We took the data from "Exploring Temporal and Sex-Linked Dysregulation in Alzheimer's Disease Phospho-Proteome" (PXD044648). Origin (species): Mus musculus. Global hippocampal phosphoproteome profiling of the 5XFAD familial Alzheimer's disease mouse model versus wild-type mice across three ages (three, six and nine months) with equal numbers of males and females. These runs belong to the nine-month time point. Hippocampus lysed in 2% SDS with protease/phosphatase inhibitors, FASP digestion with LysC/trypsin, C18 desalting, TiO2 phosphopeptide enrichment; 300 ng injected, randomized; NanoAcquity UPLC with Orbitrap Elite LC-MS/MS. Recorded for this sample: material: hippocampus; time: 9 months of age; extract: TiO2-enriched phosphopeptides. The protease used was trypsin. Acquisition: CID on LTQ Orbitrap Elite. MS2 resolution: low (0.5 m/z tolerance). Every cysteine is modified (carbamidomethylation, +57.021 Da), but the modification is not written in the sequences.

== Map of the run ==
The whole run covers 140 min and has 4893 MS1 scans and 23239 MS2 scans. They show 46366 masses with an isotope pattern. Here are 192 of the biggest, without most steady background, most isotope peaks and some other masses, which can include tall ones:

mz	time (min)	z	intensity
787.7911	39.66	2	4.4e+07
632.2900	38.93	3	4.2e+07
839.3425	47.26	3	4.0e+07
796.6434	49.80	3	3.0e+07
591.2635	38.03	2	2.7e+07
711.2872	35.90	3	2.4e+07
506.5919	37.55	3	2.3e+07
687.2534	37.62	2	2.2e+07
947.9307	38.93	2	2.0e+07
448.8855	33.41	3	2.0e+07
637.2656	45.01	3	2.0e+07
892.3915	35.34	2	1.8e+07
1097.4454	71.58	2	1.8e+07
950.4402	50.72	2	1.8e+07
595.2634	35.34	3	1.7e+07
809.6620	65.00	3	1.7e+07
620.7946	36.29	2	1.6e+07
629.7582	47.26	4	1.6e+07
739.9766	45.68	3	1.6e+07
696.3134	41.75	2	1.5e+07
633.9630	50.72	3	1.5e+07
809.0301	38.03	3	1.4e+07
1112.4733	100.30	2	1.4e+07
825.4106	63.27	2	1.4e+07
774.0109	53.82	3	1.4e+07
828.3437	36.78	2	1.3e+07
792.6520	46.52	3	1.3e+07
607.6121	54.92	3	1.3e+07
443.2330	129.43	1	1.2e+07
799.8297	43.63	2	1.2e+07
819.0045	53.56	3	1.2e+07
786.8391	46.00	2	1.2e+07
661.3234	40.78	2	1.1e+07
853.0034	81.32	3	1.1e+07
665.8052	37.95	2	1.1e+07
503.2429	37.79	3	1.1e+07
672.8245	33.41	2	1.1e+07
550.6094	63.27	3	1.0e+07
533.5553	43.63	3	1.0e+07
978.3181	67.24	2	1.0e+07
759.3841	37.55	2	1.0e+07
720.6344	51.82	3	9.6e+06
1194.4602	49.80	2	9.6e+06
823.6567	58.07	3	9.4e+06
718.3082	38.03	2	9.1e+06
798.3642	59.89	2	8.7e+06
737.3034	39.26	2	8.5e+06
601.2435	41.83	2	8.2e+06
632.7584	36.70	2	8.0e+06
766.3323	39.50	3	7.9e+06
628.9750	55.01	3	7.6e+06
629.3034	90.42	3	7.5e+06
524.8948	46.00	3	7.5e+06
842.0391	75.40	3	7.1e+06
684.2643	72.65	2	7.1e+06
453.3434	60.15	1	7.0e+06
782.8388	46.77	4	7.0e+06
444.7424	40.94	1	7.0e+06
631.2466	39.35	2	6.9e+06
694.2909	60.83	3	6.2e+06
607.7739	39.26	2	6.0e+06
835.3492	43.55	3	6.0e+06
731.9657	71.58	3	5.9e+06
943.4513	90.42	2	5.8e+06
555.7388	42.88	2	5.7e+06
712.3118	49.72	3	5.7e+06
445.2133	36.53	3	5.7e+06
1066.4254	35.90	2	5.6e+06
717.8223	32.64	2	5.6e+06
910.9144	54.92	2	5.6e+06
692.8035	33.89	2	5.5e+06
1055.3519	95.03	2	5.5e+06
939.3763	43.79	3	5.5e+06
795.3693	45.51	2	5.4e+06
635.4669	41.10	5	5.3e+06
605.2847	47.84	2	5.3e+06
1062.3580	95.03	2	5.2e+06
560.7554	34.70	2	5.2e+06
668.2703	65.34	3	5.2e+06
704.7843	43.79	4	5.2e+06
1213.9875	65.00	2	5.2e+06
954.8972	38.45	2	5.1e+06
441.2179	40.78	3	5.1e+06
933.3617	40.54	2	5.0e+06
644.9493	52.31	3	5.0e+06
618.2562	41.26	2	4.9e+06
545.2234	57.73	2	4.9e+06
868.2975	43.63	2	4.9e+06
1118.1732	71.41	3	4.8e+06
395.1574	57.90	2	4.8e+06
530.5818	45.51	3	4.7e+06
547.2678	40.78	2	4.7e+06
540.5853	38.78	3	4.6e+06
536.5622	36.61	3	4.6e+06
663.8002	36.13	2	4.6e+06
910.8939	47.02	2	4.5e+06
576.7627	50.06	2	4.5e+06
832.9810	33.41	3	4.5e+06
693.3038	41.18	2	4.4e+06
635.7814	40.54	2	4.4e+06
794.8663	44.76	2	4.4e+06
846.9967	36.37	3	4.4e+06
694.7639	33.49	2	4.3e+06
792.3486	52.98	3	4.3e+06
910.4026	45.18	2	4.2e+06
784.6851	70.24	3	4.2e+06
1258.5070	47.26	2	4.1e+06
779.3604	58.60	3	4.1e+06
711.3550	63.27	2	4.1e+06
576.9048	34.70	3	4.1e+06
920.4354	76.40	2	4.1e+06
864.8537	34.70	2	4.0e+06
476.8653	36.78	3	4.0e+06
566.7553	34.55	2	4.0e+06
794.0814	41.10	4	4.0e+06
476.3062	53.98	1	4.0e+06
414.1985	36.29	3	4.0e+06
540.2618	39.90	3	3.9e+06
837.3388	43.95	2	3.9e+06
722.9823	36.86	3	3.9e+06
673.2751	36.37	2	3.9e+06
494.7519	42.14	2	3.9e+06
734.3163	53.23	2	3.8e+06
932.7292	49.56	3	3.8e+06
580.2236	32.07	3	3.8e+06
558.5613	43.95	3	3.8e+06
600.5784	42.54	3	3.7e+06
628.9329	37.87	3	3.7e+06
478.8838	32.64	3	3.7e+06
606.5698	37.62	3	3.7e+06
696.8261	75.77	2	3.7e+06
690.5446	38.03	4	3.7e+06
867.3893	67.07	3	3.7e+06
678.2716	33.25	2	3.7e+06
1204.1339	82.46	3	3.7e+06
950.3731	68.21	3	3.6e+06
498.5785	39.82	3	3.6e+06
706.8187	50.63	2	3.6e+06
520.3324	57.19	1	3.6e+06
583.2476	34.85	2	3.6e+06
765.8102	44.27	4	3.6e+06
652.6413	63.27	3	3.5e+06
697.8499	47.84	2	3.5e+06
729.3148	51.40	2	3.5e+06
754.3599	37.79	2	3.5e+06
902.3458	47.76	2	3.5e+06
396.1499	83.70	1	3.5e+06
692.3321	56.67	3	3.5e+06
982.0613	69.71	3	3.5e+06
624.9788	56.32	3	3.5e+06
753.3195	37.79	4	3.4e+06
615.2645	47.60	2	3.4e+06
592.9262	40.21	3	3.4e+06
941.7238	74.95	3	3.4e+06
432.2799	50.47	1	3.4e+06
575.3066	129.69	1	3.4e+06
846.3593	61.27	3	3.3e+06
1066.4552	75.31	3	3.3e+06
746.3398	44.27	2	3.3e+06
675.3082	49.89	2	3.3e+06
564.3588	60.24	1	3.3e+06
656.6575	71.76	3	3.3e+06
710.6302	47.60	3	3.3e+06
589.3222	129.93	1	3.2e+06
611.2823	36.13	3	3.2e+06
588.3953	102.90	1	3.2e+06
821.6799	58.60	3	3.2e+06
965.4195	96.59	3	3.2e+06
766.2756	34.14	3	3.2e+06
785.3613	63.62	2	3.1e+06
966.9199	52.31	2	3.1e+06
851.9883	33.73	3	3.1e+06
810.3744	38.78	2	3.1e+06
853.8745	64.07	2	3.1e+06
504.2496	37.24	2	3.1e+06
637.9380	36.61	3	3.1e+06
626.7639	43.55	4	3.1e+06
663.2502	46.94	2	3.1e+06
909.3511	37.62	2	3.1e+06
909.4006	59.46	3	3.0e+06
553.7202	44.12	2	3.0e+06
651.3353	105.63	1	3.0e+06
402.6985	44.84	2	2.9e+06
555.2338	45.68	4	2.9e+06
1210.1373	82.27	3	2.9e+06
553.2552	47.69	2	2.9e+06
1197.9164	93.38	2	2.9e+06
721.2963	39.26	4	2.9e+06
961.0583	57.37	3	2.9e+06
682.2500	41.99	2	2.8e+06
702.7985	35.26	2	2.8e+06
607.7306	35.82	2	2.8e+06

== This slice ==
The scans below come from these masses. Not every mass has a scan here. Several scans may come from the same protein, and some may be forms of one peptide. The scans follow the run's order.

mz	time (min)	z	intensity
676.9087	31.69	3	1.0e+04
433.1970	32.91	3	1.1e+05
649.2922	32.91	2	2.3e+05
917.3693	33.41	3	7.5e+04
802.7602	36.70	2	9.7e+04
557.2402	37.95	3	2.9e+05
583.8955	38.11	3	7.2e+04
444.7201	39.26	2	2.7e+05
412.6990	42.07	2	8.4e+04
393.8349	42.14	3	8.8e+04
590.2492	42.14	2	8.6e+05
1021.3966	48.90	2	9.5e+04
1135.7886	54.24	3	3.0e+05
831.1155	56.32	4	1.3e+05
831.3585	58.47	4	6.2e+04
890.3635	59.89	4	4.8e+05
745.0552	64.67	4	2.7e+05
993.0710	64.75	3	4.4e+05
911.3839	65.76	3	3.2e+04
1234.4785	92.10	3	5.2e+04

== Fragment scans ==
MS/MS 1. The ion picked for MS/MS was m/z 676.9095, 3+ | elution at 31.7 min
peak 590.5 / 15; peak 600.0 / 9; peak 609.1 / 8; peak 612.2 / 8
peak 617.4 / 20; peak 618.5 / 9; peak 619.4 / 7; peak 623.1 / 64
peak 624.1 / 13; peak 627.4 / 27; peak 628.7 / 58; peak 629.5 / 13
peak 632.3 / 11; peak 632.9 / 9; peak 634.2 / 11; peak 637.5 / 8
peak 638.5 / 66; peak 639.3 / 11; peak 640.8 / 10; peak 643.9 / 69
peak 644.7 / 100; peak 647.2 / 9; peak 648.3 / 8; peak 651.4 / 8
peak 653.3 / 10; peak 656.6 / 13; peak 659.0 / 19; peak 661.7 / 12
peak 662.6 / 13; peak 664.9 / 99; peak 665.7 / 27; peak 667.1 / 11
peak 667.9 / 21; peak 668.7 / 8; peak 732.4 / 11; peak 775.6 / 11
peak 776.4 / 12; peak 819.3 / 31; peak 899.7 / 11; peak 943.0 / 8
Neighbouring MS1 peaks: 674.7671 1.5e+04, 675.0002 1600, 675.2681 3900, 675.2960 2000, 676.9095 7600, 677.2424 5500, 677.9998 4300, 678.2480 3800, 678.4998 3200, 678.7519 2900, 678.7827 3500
Likeliest peptide: GSSCSSSETS(ph)DDDSESRR (confidence 0.25) or GSSCSSSETSDDDSES(ph)RR (confidence 0.20) or GSSCSSSETSDDDS(ph)ESRR (confidence 0.15) or GSSCSSSET(ph)SDDDSESRR (confidence 0.15)
Source protein: SNF-related serine/threonine-protein kinase (Snrk, Q8VDU5), if the peptide is right
Peak labels for the leading candidate:
634.2: y5
640.8: b12²⁺
644.7: precursor-H3PO4³⁺
653.3: b7
732.4: y12²⁺ or y6-NH3
819.3: y14²⁺
943.0: y16²⁺

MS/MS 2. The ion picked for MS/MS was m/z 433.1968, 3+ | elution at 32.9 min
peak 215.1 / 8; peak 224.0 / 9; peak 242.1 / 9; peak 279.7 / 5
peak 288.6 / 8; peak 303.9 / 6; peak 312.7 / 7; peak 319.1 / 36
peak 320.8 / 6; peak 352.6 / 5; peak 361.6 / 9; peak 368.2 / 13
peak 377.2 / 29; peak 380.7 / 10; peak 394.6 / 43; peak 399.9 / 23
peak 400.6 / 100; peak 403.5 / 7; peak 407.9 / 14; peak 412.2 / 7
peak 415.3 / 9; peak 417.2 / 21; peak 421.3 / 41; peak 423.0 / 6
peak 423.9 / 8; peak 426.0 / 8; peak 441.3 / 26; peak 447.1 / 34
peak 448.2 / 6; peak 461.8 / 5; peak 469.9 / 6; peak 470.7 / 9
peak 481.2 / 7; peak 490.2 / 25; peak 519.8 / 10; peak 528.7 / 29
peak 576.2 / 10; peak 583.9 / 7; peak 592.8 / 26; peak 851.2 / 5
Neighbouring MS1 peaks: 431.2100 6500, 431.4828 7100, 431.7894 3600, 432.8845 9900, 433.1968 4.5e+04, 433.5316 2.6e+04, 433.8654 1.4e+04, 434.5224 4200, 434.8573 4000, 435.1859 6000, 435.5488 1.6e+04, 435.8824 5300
Likeliest peptide: IKES(ph)PSEQGSR (confidence 0.98)
Source protein: Calmin (Clmn, Q8C5W0)
Peak labels:
224.0: b2-H2O or y4²⁺
242.1: b2
279.7: y5-H2O²⁺
288.6: y5²⁺
312.7: b6-H3PO4²⁺
319.1: y3
352.6: b6-H2O²⁺
361.6: b6²⁺
377.2: b7-H3PO4²⁺
380.7: y7²⁺
400.6: precursor-H3PO4³⁺
415.3: y8-H3PO4²⁺
417.2: b7-H2O²⁺
426.0: b7²⁺
441.3: b8-H3PO4²⁺
447.1: y4
448.2: y4+i
469.9: b9-H3PO4²⁺
481.2: b8-H2O²⁺
490.2: b8²⁺
519.8: y9-H2O²⁺
528.7: y9²⁺
576.2: y5
592.8: y10²⁺
851.2: b7

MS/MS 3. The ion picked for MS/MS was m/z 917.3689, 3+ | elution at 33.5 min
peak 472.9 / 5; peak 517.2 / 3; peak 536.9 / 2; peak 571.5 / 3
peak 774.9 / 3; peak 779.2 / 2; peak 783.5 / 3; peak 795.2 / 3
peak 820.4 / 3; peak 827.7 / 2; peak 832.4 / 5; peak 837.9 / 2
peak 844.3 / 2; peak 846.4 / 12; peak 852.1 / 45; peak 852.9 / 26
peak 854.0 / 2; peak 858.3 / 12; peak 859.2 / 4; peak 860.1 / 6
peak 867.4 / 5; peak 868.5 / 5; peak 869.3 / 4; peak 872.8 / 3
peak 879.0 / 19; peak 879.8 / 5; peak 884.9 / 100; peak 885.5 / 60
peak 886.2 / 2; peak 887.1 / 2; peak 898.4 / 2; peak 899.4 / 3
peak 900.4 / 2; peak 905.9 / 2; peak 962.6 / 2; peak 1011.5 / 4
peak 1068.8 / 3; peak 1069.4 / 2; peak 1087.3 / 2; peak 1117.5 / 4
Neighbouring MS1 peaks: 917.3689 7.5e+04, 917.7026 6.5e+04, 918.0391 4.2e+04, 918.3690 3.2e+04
Likeliest peptide: AVEEQGDDQDS(ph)EKS(ph)KPAGSDGERR (confidence 0.80) or AVEEQGDDQDS(ph)EKSKPAGS(ph)DGERR (confidence 0.05)
Source protein: Heterogeneous nuclear ribonucleoprotein U-like protein 2 (Hnrnpul2, Q00PI9)
Peak labels for the leading candidate:
472.9: y9²⁺
517.2: y4
536.9: y10²⁺
571.5: y11-H3PO4²⁺
783.5: y14-H3PO4²⁺
832.4: y14²⁺
844.3: b8
884.9: precursor-H3PO4³⁺
962.6: y17-H3PO4²⁺
1087.3: b10
1117.5: b20²⁺

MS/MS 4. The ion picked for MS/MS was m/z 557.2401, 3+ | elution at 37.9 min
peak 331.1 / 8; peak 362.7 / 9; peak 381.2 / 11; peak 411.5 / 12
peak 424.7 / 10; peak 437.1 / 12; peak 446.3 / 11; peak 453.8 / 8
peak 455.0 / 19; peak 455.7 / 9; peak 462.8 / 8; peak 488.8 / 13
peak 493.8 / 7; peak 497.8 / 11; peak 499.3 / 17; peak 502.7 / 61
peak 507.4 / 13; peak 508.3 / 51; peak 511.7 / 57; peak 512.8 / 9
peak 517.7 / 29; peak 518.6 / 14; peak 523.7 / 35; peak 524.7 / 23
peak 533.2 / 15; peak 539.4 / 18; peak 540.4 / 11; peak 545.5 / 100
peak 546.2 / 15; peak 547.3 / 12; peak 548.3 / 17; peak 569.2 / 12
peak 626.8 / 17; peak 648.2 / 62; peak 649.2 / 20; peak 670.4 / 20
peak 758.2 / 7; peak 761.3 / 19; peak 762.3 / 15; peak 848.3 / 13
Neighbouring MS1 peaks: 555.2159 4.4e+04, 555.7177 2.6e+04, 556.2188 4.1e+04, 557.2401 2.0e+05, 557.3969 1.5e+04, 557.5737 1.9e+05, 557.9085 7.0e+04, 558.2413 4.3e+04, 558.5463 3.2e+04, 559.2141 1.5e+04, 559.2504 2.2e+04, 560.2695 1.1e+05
Likeliest peptide: RS(ph)PSADQSLDDSPSK (confidence 0.80) or RSPS(ph)ADQSLDDSPSK (confidence 0.15)
Source protein: Potassium voltage-gated channel subfamily KQT member 2 (Kcnq2, Q9Z351)
Peak labels for the leading candidate:
331.1: y3
362.7: b7-H3PO4²⁺
381.2: y7²⁺
411.5: b7²⁺
424.7: y8²⁺
446.3: b8-H2O²⁺
462.8: b9-H3PO4²⁺
488.8: y9²⁺
502.7: b9-H2O²⁺
508.3: b4
511.7: b9²⁺
533.2: y5
546.2: y10²⁺
569.2: b10²⁺
626.8: b11²⁺
648.2: y6
649.2: y6+i
670.4: b12²⁺
761.3: y7
848.3: y8

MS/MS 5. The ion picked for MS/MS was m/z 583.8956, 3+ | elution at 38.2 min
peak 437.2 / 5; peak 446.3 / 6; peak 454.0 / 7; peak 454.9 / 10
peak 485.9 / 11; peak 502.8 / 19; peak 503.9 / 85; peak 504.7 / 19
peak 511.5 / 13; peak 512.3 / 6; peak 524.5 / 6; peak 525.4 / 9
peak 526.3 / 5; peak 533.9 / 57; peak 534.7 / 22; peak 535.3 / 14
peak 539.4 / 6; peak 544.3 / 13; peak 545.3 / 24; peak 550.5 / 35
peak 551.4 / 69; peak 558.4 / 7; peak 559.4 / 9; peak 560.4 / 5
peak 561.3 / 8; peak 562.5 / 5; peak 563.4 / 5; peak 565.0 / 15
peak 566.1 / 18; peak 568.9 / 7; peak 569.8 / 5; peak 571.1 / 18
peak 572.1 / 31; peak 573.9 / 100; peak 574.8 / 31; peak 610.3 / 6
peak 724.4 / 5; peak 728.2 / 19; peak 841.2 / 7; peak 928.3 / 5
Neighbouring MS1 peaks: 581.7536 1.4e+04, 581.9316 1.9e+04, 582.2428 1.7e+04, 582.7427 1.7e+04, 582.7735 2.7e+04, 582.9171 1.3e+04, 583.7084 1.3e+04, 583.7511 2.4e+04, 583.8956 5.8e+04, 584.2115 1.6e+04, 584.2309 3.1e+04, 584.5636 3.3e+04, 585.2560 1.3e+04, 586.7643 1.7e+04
Likeliest peptide: RS(ph)PSADQSLDDS(ph)PSK (confidence 0.55) or RSPS(ph)ADQSLDDS(ph)PSK (confidence 0.10) or RSPSADQS(ph)LDDS(ph)PSK (confidence 0.10) or RS(ph)PSADQSLDDSPS(ph)K (confidence 0.10)
Source protein: Potassium voltage-gated channel subfamily KQT member 2 (Kcnq2, Q9Z351)
Peak labels for the leading candidate:
502.8: b9-H2O²⁺
551.4: precursor-H3PO4³⁺
724.4: b7-H3PO4
728.2: y6
841.2: y7
928.3: y8

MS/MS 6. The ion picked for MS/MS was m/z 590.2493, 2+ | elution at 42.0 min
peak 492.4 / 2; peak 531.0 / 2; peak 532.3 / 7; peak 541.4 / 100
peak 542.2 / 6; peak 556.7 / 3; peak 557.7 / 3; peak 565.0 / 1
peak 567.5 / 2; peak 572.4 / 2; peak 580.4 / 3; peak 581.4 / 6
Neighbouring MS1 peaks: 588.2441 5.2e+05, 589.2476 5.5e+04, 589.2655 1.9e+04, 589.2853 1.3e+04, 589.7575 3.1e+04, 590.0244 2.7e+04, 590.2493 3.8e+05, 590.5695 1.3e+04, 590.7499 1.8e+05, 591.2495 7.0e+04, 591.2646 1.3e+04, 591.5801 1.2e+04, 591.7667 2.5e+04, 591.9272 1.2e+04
Likeliest peptide: S(ph)RSGSIIGS(ph)R (confidence 0.15) or SRS(ph)GSIIGS(ph)R (confidence 0.10) or SRSGS(ph)IIGS(ph)R (confidence 0.10) or S(ph)RSGS(ph)IIGSR (confidence 0.10)
Source protein: Serine/arginine-rich splicing factor 7 (Srsf7, Q8BL97), if the peptide is right
Peak labels for the leading candidate:
541.4: precursor-H3PO4²⁺
581.4: precursor-H2O²⁺

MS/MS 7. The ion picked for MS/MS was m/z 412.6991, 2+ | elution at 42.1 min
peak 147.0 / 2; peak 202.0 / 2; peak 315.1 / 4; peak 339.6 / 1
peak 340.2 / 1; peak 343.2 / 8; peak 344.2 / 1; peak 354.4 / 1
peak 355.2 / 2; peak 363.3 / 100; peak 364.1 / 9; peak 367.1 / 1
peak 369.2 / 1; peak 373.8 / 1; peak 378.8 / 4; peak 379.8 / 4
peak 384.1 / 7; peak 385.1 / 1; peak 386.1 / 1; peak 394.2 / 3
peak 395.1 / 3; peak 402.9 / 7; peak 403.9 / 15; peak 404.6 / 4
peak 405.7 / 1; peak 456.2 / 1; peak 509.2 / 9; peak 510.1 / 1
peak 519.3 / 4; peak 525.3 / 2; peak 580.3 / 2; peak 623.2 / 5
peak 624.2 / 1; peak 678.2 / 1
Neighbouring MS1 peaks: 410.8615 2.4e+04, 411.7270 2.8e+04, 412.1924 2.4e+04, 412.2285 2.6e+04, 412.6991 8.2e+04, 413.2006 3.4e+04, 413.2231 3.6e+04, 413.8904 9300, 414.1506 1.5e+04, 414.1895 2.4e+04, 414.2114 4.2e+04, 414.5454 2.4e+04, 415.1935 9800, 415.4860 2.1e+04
Likeliest peptide: SNS(ph)LPVK (confidence 0.95)
Source protein: Calmin (Clmn, Q8C5W0)
Peak labels:
343.2: y3
363.3: precursor-H3PO4²⁺
384.1: b4-H3PO4
385.1: b4-H3PO4+i
403.9: precursor-H2O²⁺
525.3: y5-H3PO4
580.3: b6-H3PO4
623.2: y5
624.2: y5+i

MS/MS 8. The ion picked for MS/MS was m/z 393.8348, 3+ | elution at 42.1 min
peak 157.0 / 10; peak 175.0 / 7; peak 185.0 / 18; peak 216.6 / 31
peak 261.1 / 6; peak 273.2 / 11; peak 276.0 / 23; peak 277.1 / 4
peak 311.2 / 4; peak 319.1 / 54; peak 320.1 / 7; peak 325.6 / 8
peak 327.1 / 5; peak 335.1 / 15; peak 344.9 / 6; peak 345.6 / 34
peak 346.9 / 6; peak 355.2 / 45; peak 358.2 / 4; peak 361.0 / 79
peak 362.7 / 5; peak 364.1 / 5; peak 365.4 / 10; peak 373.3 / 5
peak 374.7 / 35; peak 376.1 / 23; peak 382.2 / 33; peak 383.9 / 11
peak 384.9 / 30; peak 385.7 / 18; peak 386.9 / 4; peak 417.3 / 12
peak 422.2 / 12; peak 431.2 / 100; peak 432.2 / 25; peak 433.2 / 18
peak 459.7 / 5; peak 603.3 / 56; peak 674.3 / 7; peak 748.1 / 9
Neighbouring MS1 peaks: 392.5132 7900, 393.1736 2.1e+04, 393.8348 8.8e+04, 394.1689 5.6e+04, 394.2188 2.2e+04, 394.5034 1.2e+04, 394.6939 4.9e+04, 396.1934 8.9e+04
Likeliest peptide: S(ph)RS(ph)GSIIGSR (confidence 0.50) or S(ph)RSGS(ph)IIGSR (confidence 0.30) or SRS(ph)GS(ph)IIGSR (confidence 0.20)
Source protein: Serine/arginine-rich splicing factor 7 (Srsf7, Q8BL97)
Peak labels for the leading candidate:
157.0: y1-H2O
175.0: y1
216.6: y4²⁺
273.2: y5²⁺
319.1: y3
325.6: b6-H3PO4²⁺
345.6: y7²⁺
361.0: precursor-H3PO4³⁺
374.7: b6²⁺
382.2: b7-H3PO4²⁺
422.2: b7-H2O²⁺
431.2: b7²⁺
459.7: b8²⁺
748.1: b6

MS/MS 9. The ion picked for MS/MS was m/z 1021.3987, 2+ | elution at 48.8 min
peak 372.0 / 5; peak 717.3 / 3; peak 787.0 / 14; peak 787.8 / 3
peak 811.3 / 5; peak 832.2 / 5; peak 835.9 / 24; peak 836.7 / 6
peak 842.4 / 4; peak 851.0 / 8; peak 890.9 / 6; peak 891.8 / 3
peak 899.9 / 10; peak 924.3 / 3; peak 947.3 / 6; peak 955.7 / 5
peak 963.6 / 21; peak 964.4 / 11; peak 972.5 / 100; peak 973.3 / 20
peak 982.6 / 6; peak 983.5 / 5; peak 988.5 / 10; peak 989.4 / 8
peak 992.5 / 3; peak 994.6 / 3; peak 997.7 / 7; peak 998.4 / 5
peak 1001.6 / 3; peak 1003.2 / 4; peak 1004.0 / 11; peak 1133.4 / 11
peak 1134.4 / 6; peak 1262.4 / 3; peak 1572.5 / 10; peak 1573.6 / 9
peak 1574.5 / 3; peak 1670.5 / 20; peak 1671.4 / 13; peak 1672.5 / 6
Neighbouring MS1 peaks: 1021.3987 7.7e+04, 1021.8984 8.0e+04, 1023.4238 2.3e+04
Likeliest peptide: DQQPS(ph)GSEGEDDDAEAALK (confidence 0.65) or DQQPSGS(ph)EGEDDDAEAALK (confidence 0.35)
Source protein: THUMP domain-containing protein 1 (Thumpd1, Q99J36)
Peak labels for the leading candidate:
372.0: b3
717.3: y7
787.0: y16-H3PO4²⁺ or y15²⁺
811.3: b8-H3PO4
832.2: y8
835.9: y16²⁺
851.0: y17-H3PO4²⁺
899.9: y17²⁺
947.3: y9
963.6: y18²⁺
972.5: precursor-H3PO4²⁺
1133.4: y11
1134.4: y11+i
1262.4: y12
1572.5: y16-H3PO4
1670.5: y16
1671.4: y16+i

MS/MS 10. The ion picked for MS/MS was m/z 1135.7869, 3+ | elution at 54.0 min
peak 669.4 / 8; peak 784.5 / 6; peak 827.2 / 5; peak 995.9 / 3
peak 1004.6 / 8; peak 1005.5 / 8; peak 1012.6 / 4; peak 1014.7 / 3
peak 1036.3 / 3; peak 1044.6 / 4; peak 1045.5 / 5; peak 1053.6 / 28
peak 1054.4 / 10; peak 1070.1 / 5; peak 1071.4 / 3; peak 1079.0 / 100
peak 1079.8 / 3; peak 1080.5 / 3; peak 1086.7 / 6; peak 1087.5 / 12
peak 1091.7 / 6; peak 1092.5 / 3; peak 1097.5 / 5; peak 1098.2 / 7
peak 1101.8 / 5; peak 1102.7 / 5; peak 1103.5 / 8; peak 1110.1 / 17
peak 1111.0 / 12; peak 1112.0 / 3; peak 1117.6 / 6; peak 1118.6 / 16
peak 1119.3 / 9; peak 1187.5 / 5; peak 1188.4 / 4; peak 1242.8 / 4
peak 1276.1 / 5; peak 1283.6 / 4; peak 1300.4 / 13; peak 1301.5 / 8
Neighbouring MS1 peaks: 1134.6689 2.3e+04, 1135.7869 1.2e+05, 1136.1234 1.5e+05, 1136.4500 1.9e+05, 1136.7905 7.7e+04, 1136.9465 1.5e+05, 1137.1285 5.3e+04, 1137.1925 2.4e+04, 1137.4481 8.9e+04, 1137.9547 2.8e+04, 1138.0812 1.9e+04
Likeliest peptide: QADVADQQTTELPAENGETENQS(ph)PAS(ph)EEEK (confidence 0.55) or QADVADQQTTELPAENGET(ph)ENQS(ph)PASEEEK (confidence 0.05)
Source protein: Non-histone chromosomal protein HMG-14 (Hmgn1, P18608), if the peptide is right
Peak labels for the leading candidate:
1036.3: y8
1053.6: y18²⁺
1103.5: precursor-H3PO4³⁺
1110.1: y19²⁺
1187.5: b11
1188.4: b11+i
1283.6: b12-NH3
1300.4: b12
1301.5: b12+i

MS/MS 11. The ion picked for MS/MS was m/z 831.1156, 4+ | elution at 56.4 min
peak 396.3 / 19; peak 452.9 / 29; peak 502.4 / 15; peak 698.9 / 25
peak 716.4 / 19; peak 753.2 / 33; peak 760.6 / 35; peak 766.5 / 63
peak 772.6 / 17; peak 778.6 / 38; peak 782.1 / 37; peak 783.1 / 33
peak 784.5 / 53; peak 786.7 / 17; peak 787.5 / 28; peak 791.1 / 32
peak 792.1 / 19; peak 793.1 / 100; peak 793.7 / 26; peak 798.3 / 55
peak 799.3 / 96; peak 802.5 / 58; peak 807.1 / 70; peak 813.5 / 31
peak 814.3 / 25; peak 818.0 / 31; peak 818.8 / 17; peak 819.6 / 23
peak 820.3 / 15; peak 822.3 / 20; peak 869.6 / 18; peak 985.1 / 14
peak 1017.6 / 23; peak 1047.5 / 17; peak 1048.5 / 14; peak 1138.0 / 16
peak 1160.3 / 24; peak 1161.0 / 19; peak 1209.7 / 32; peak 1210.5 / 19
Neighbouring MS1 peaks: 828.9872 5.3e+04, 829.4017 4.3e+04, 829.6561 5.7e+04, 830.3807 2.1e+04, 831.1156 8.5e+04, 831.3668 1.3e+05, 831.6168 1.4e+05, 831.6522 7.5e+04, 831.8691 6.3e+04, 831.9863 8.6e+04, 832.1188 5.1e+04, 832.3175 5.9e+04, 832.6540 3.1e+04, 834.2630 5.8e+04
Likeliest peptide: HSSDINHLVTQGRES(ph)PEGSYTDDANQEVR (confidence 0.70) or HSSDINHLVT(ph)QGRESPEGSYTDDANQEVR (confidence 0.05) or HSSDINHLVTQGRESPEGS(ph)YTDDANQEVR (confidence 0.05)
Source protein: Formin-binding protein 1-like (Fnbp1l, Q8K012)
Peak labels for the leading candidate:
396.3: b7²⁺
452.9: b8²⁺
502.4: b9²⁺
716.4: y6
791.1: y14²⁺
793.1: b21³⁺
807.1: precursor-H3PO4⁴⁺
822.3: b15-H3PO4²⁺
869.6: b23³⁺
1047.5: y9
1048.5: y9+i
1138.0: b20²⁺
1160.3: y20²⁺
1209.7: y21²⁺

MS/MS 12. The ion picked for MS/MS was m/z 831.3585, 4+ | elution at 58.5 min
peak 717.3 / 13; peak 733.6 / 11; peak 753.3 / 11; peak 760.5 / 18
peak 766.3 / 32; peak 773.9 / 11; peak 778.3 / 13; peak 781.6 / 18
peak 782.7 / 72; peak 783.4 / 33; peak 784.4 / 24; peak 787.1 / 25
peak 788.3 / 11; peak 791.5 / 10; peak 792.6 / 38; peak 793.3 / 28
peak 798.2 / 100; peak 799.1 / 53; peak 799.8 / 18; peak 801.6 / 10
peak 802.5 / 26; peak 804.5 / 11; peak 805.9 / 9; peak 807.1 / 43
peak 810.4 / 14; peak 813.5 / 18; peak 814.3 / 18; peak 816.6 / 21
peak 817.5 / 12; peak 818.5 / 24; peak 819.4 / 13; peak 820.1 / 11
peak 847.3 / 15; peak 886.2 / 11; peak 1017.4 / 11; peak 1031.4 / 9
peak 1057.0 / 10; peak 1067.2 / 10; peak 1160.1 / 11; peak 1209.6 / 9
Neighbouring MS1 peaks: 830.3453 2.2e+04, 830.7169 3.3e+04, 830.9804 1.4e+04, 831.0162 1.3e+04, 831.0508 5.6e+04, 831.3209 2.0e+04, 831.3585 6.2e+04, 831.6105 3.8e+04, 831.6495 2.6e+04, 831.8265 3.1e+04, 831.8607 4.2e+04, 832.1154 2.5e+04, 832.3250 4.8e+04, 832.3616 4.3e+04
Likeliest peptide: no peptide assigned

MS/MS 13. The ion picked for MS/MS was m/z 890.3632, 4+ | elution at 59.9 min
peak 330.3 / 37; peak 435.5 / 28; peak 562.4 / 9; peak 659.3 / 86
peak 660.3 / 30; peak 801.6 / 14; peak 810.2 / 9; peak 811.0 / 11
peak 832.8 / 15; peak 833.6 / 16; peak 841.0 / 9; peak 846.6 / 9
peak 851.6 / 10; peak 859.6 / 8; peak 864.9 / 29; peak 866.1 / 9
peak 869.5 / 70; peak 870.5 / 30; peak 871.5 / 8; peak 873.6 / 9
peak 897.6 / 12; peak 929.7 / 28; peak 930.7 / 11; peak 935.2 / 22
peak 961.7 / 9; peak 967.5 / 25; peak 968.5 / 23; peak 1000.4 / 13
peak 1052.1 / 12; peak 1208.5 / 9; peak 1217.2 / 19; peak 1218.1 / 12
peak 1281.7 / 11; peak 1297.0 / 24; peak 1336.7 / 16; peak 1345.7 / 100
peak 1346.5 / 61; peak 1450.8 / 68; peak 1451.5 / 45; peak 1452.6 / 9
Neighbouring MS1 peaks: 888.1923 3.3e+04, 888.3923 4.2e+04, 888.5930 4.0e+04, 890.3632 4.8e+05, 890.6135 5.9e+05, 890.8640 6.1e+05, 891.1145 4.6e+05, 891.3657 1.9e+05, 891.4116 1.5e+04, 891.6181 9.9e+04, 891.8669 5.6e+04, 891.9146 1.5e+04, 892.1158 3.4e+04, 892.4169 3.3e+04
Likeliest peptide: SQSELDDQHDYDSVAS(ph)DEDTDQEPLPSAGATR (confidence 0.30) or SQSELDDQHDYDS(ph)VASDEDTDQEPLPSAGATR (confidence 0.20) or SQSELDDQHDYDSVASDEDT(ph)DQEPLPSAGATR (confidence 0.20) or SQSELDDQHDY(ph)DSVASDEDTDQEPLPSAGATR (confidence 0.10)
Source protein: ARF GTPase-activating protein GIT1 (Git1, Q68FF6), if the peptide is right
Peak labels for the leading candidate:
330.3: y7²⁺
435.5: y9²⁺
562.4: y6
659.3: y7
810.2: b14²⁺
851.6: y16²⁺
869.5: y9
870.5: y9+i
929.7: b16²⁺
935.2: y17²⁺
1217.2: b21²⁺
1297.0: b23-H3PO4²⁺
1336.7: b23-H2O²⁺
1345.7: b23²⁺
1450.8: b25²⁺

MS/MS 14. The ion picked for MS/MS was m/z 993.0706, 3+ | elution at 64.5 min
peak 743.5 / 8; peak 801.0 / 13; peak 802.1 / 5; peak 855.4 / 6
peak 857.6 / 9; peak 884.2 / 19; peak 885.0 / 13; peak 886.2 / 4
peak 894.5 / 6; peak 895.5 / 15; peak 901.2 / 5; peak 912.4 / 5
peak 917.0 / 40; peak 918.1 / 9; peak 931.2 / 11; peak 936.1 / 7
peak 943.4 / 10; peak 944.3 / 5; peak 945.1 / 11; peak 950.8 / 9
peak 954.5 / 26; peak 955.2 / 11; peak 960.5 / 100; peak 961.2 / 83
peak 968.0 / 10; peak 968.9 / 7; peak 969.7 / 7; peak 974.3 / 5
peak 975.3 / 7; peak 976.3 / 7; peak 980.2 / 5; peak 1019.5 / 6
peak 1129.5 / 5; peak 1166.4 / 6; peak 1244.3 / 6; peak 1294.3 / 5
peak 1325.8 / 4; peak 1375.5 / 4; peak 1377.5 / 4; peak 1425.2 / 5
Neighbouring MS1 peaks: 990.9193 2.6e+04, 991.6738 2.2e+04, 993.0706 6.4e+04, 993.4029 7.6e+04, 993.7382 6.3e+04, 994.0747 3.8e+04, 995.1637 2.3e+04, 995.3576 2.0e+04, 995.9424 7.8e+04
Likeliest peptide: KGATPAEDDEDKDIDLFGS(ph)DEEEEDK (confidence 0.90)
Source protein: Elongation factor 1-delta (Eef1d, P57776)
Peak labels:
743.5: b14²⁺
801.0: b15²⁺
857.6: b16²⁺
931.2: b17²⁺
960.5: precursor-H3PO4³⁺
1019.5: y9-H3PO4
1129.5: b11
1166.4: y10-H3PO4
1294.3: b23²⁺
1377.5: y11
1425.2: y25²⁺

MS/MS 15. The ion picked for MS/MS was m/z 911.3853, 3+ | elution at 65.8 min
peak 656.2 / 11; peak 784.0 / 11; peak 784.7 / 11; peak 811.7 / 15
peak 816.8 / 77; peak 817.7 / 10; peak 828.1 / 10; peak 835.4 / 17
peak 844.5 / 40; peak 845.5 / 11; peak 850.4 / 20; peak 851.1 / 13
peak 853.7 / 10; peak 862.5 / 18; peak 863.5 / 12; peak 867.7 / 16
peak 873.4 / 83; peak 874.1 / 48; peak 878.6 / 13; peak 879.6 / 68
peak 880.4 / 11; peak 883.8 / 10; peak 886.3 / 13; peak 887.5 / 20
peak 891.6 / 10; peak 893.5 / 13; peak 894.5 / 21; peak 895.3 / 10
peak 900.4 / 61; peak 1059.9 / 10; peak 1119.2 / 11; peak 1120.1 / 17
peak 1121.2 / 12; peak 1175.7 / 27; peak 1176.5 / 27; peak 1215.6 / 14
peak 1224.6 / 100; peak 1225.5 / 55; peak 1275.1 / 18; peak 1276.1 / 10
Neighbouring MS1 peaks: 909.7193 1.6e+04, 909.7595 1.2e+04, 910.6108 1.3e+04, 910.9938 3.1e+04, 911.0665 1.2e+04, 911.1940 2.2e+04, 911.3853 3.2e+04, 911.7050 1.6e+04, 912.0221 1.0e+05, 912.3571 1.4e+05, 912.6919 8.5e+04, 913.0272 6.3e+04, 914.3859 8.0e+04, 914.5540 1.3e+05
Likeliest peptide: unknown

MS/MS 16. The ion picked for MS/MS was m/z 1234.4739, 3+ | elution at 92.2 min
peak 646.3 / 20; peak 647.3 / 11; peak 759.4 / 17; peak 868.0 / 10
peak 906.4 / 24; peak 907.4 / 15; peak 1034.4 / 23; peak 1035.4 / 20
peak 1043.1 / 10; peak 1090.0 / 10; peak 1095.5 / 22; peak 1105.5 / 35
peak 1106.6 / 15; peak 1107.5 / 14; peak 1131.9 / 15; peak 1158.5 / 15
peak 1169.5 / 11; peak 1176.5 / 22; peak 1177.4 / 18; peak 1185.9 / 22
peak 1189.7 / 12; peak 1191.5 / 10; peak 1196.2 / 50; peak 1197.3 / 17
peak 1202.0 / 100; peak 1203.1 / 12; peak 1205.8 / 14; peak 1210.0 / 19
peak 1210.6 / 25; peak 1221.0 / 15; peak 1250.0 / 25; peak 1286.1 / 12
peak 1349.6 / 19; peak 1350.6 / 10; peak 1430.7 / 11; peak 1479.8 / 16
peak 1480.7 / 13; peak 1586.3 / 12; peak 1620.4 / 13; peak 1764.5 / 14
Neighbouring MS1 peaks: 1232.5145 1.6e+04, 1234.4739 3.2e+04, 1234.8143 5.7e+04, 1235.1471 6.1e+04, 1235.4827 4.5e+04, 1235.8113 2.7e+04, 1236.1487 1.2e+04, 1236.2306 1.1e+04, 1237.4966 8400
Likeliest peptide: VREDDEDSDDDGS(ph)DEEIDES(ph)LAAQFLNSGNVR (confidence 0.40) or VREDDEDS(ph)DDDGSDEEIDES(ph)LAAQFLNSGNVR (confidence 0.30) or VREDDEDS(ph)DDDGS(ph)DEEIDESLAAQFLNSGNVR (confidence 0.20)
Source protein: E3 ubiquitin-protein ligase TRIP12 (Trip12, G5E870)
Peak labels for the leading candidate:
646.3: y6
759.4: y7
906.4: y8
1034.4: y9
1105.5: y10
1106.6: y10+i
1176.5: y11 or b10
1202.0: precursor-H3PO4³⁺
1205.8: y21²⁺
1250.0: b22-H3PO4²⁺
1349.6: b24-H3PO4²⁺
1430.7: y26-H3PO4²⁺
1479.8: y26²⁺ or b26-H3PO4²⁺
1764.5: b31²⁺

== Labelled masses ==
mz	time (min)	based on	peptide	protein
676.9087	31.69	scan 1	GSSCSSSETS(ph)DDDSESRR (only a guess)	Snrk, if the peptide is right
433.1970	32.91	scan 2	IKES(ph)PSEQGSR	Clmn
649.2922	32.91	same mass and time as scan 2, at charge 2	IKES(ph)PSEQGSR	Clmn
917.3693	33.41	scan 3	AVEEQGDDQDS(ph)EKS(ph)KPAGSDGERR (site uncertain)	Hnrnpul2
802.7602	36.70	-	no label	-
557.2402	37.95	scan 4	RS(ph)PSADQSLDDSPSK (site uncertain)	Kcnq2
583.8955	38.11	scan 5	RS(ph)PSADQSLDDS(ph)PSK (site uncertain)	Kcnq2
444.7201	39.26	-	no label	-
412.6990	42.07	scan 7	SNS(ph)LPVK	Clmn
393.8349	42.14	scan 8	S(ph)RS(ph)GSIIGSR (site uncertain)	Srsf7
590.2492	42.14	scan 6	S(ph)RSGSIIGS(ph)R (only a guess)	Srsf7, if the peptide is right
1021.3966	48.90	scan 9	DQQPS(ph)GSEGEDDDAEAALK (site uncertain)	Thumpd1
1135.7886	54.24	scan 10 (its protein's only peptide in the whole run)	QADVADQQTTELPAENGETENQS(ph)PAS(ph)EEEK (uncertain)	Hmgn1, if the peptide is right (rests on one peptide)
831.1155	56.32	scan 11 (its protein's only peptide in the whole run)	HSSDINHLVTQGRES(ph)PEGSYTDDANQEVR (site uncertain)	Fnbp1l (rests on one peptide)
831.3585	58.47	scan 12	no label	-
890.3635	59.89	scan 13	SQSELDDQHDYDSVAS(ph)DEDTDQEPLPSAGATR (only a guess)	Git1, if the peptide is right
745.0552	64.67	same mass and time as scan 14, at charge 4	KGATPAEDDEDKDIDLFGS(ph)DEEEEDK	Eef1d
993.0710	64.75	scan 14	KGATPAEDDEDKDIDLFGS(ph)DEEEEDK	Eef1d
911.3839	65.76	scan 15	no label	-
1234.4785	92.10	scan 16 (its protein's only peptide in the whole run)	VREDDEDSDDDGS(ph)DEEIDES(ph)LAAQFLNSGNVR (site uncertain)	Trip12 (rests on one peptide)

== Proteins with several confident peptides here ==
- Scans 2 and 7: 2 peptides of Calmin (Clmn, Q8C5W0). These scans cover residues 314-324 and 417-423 of its 1052 residues.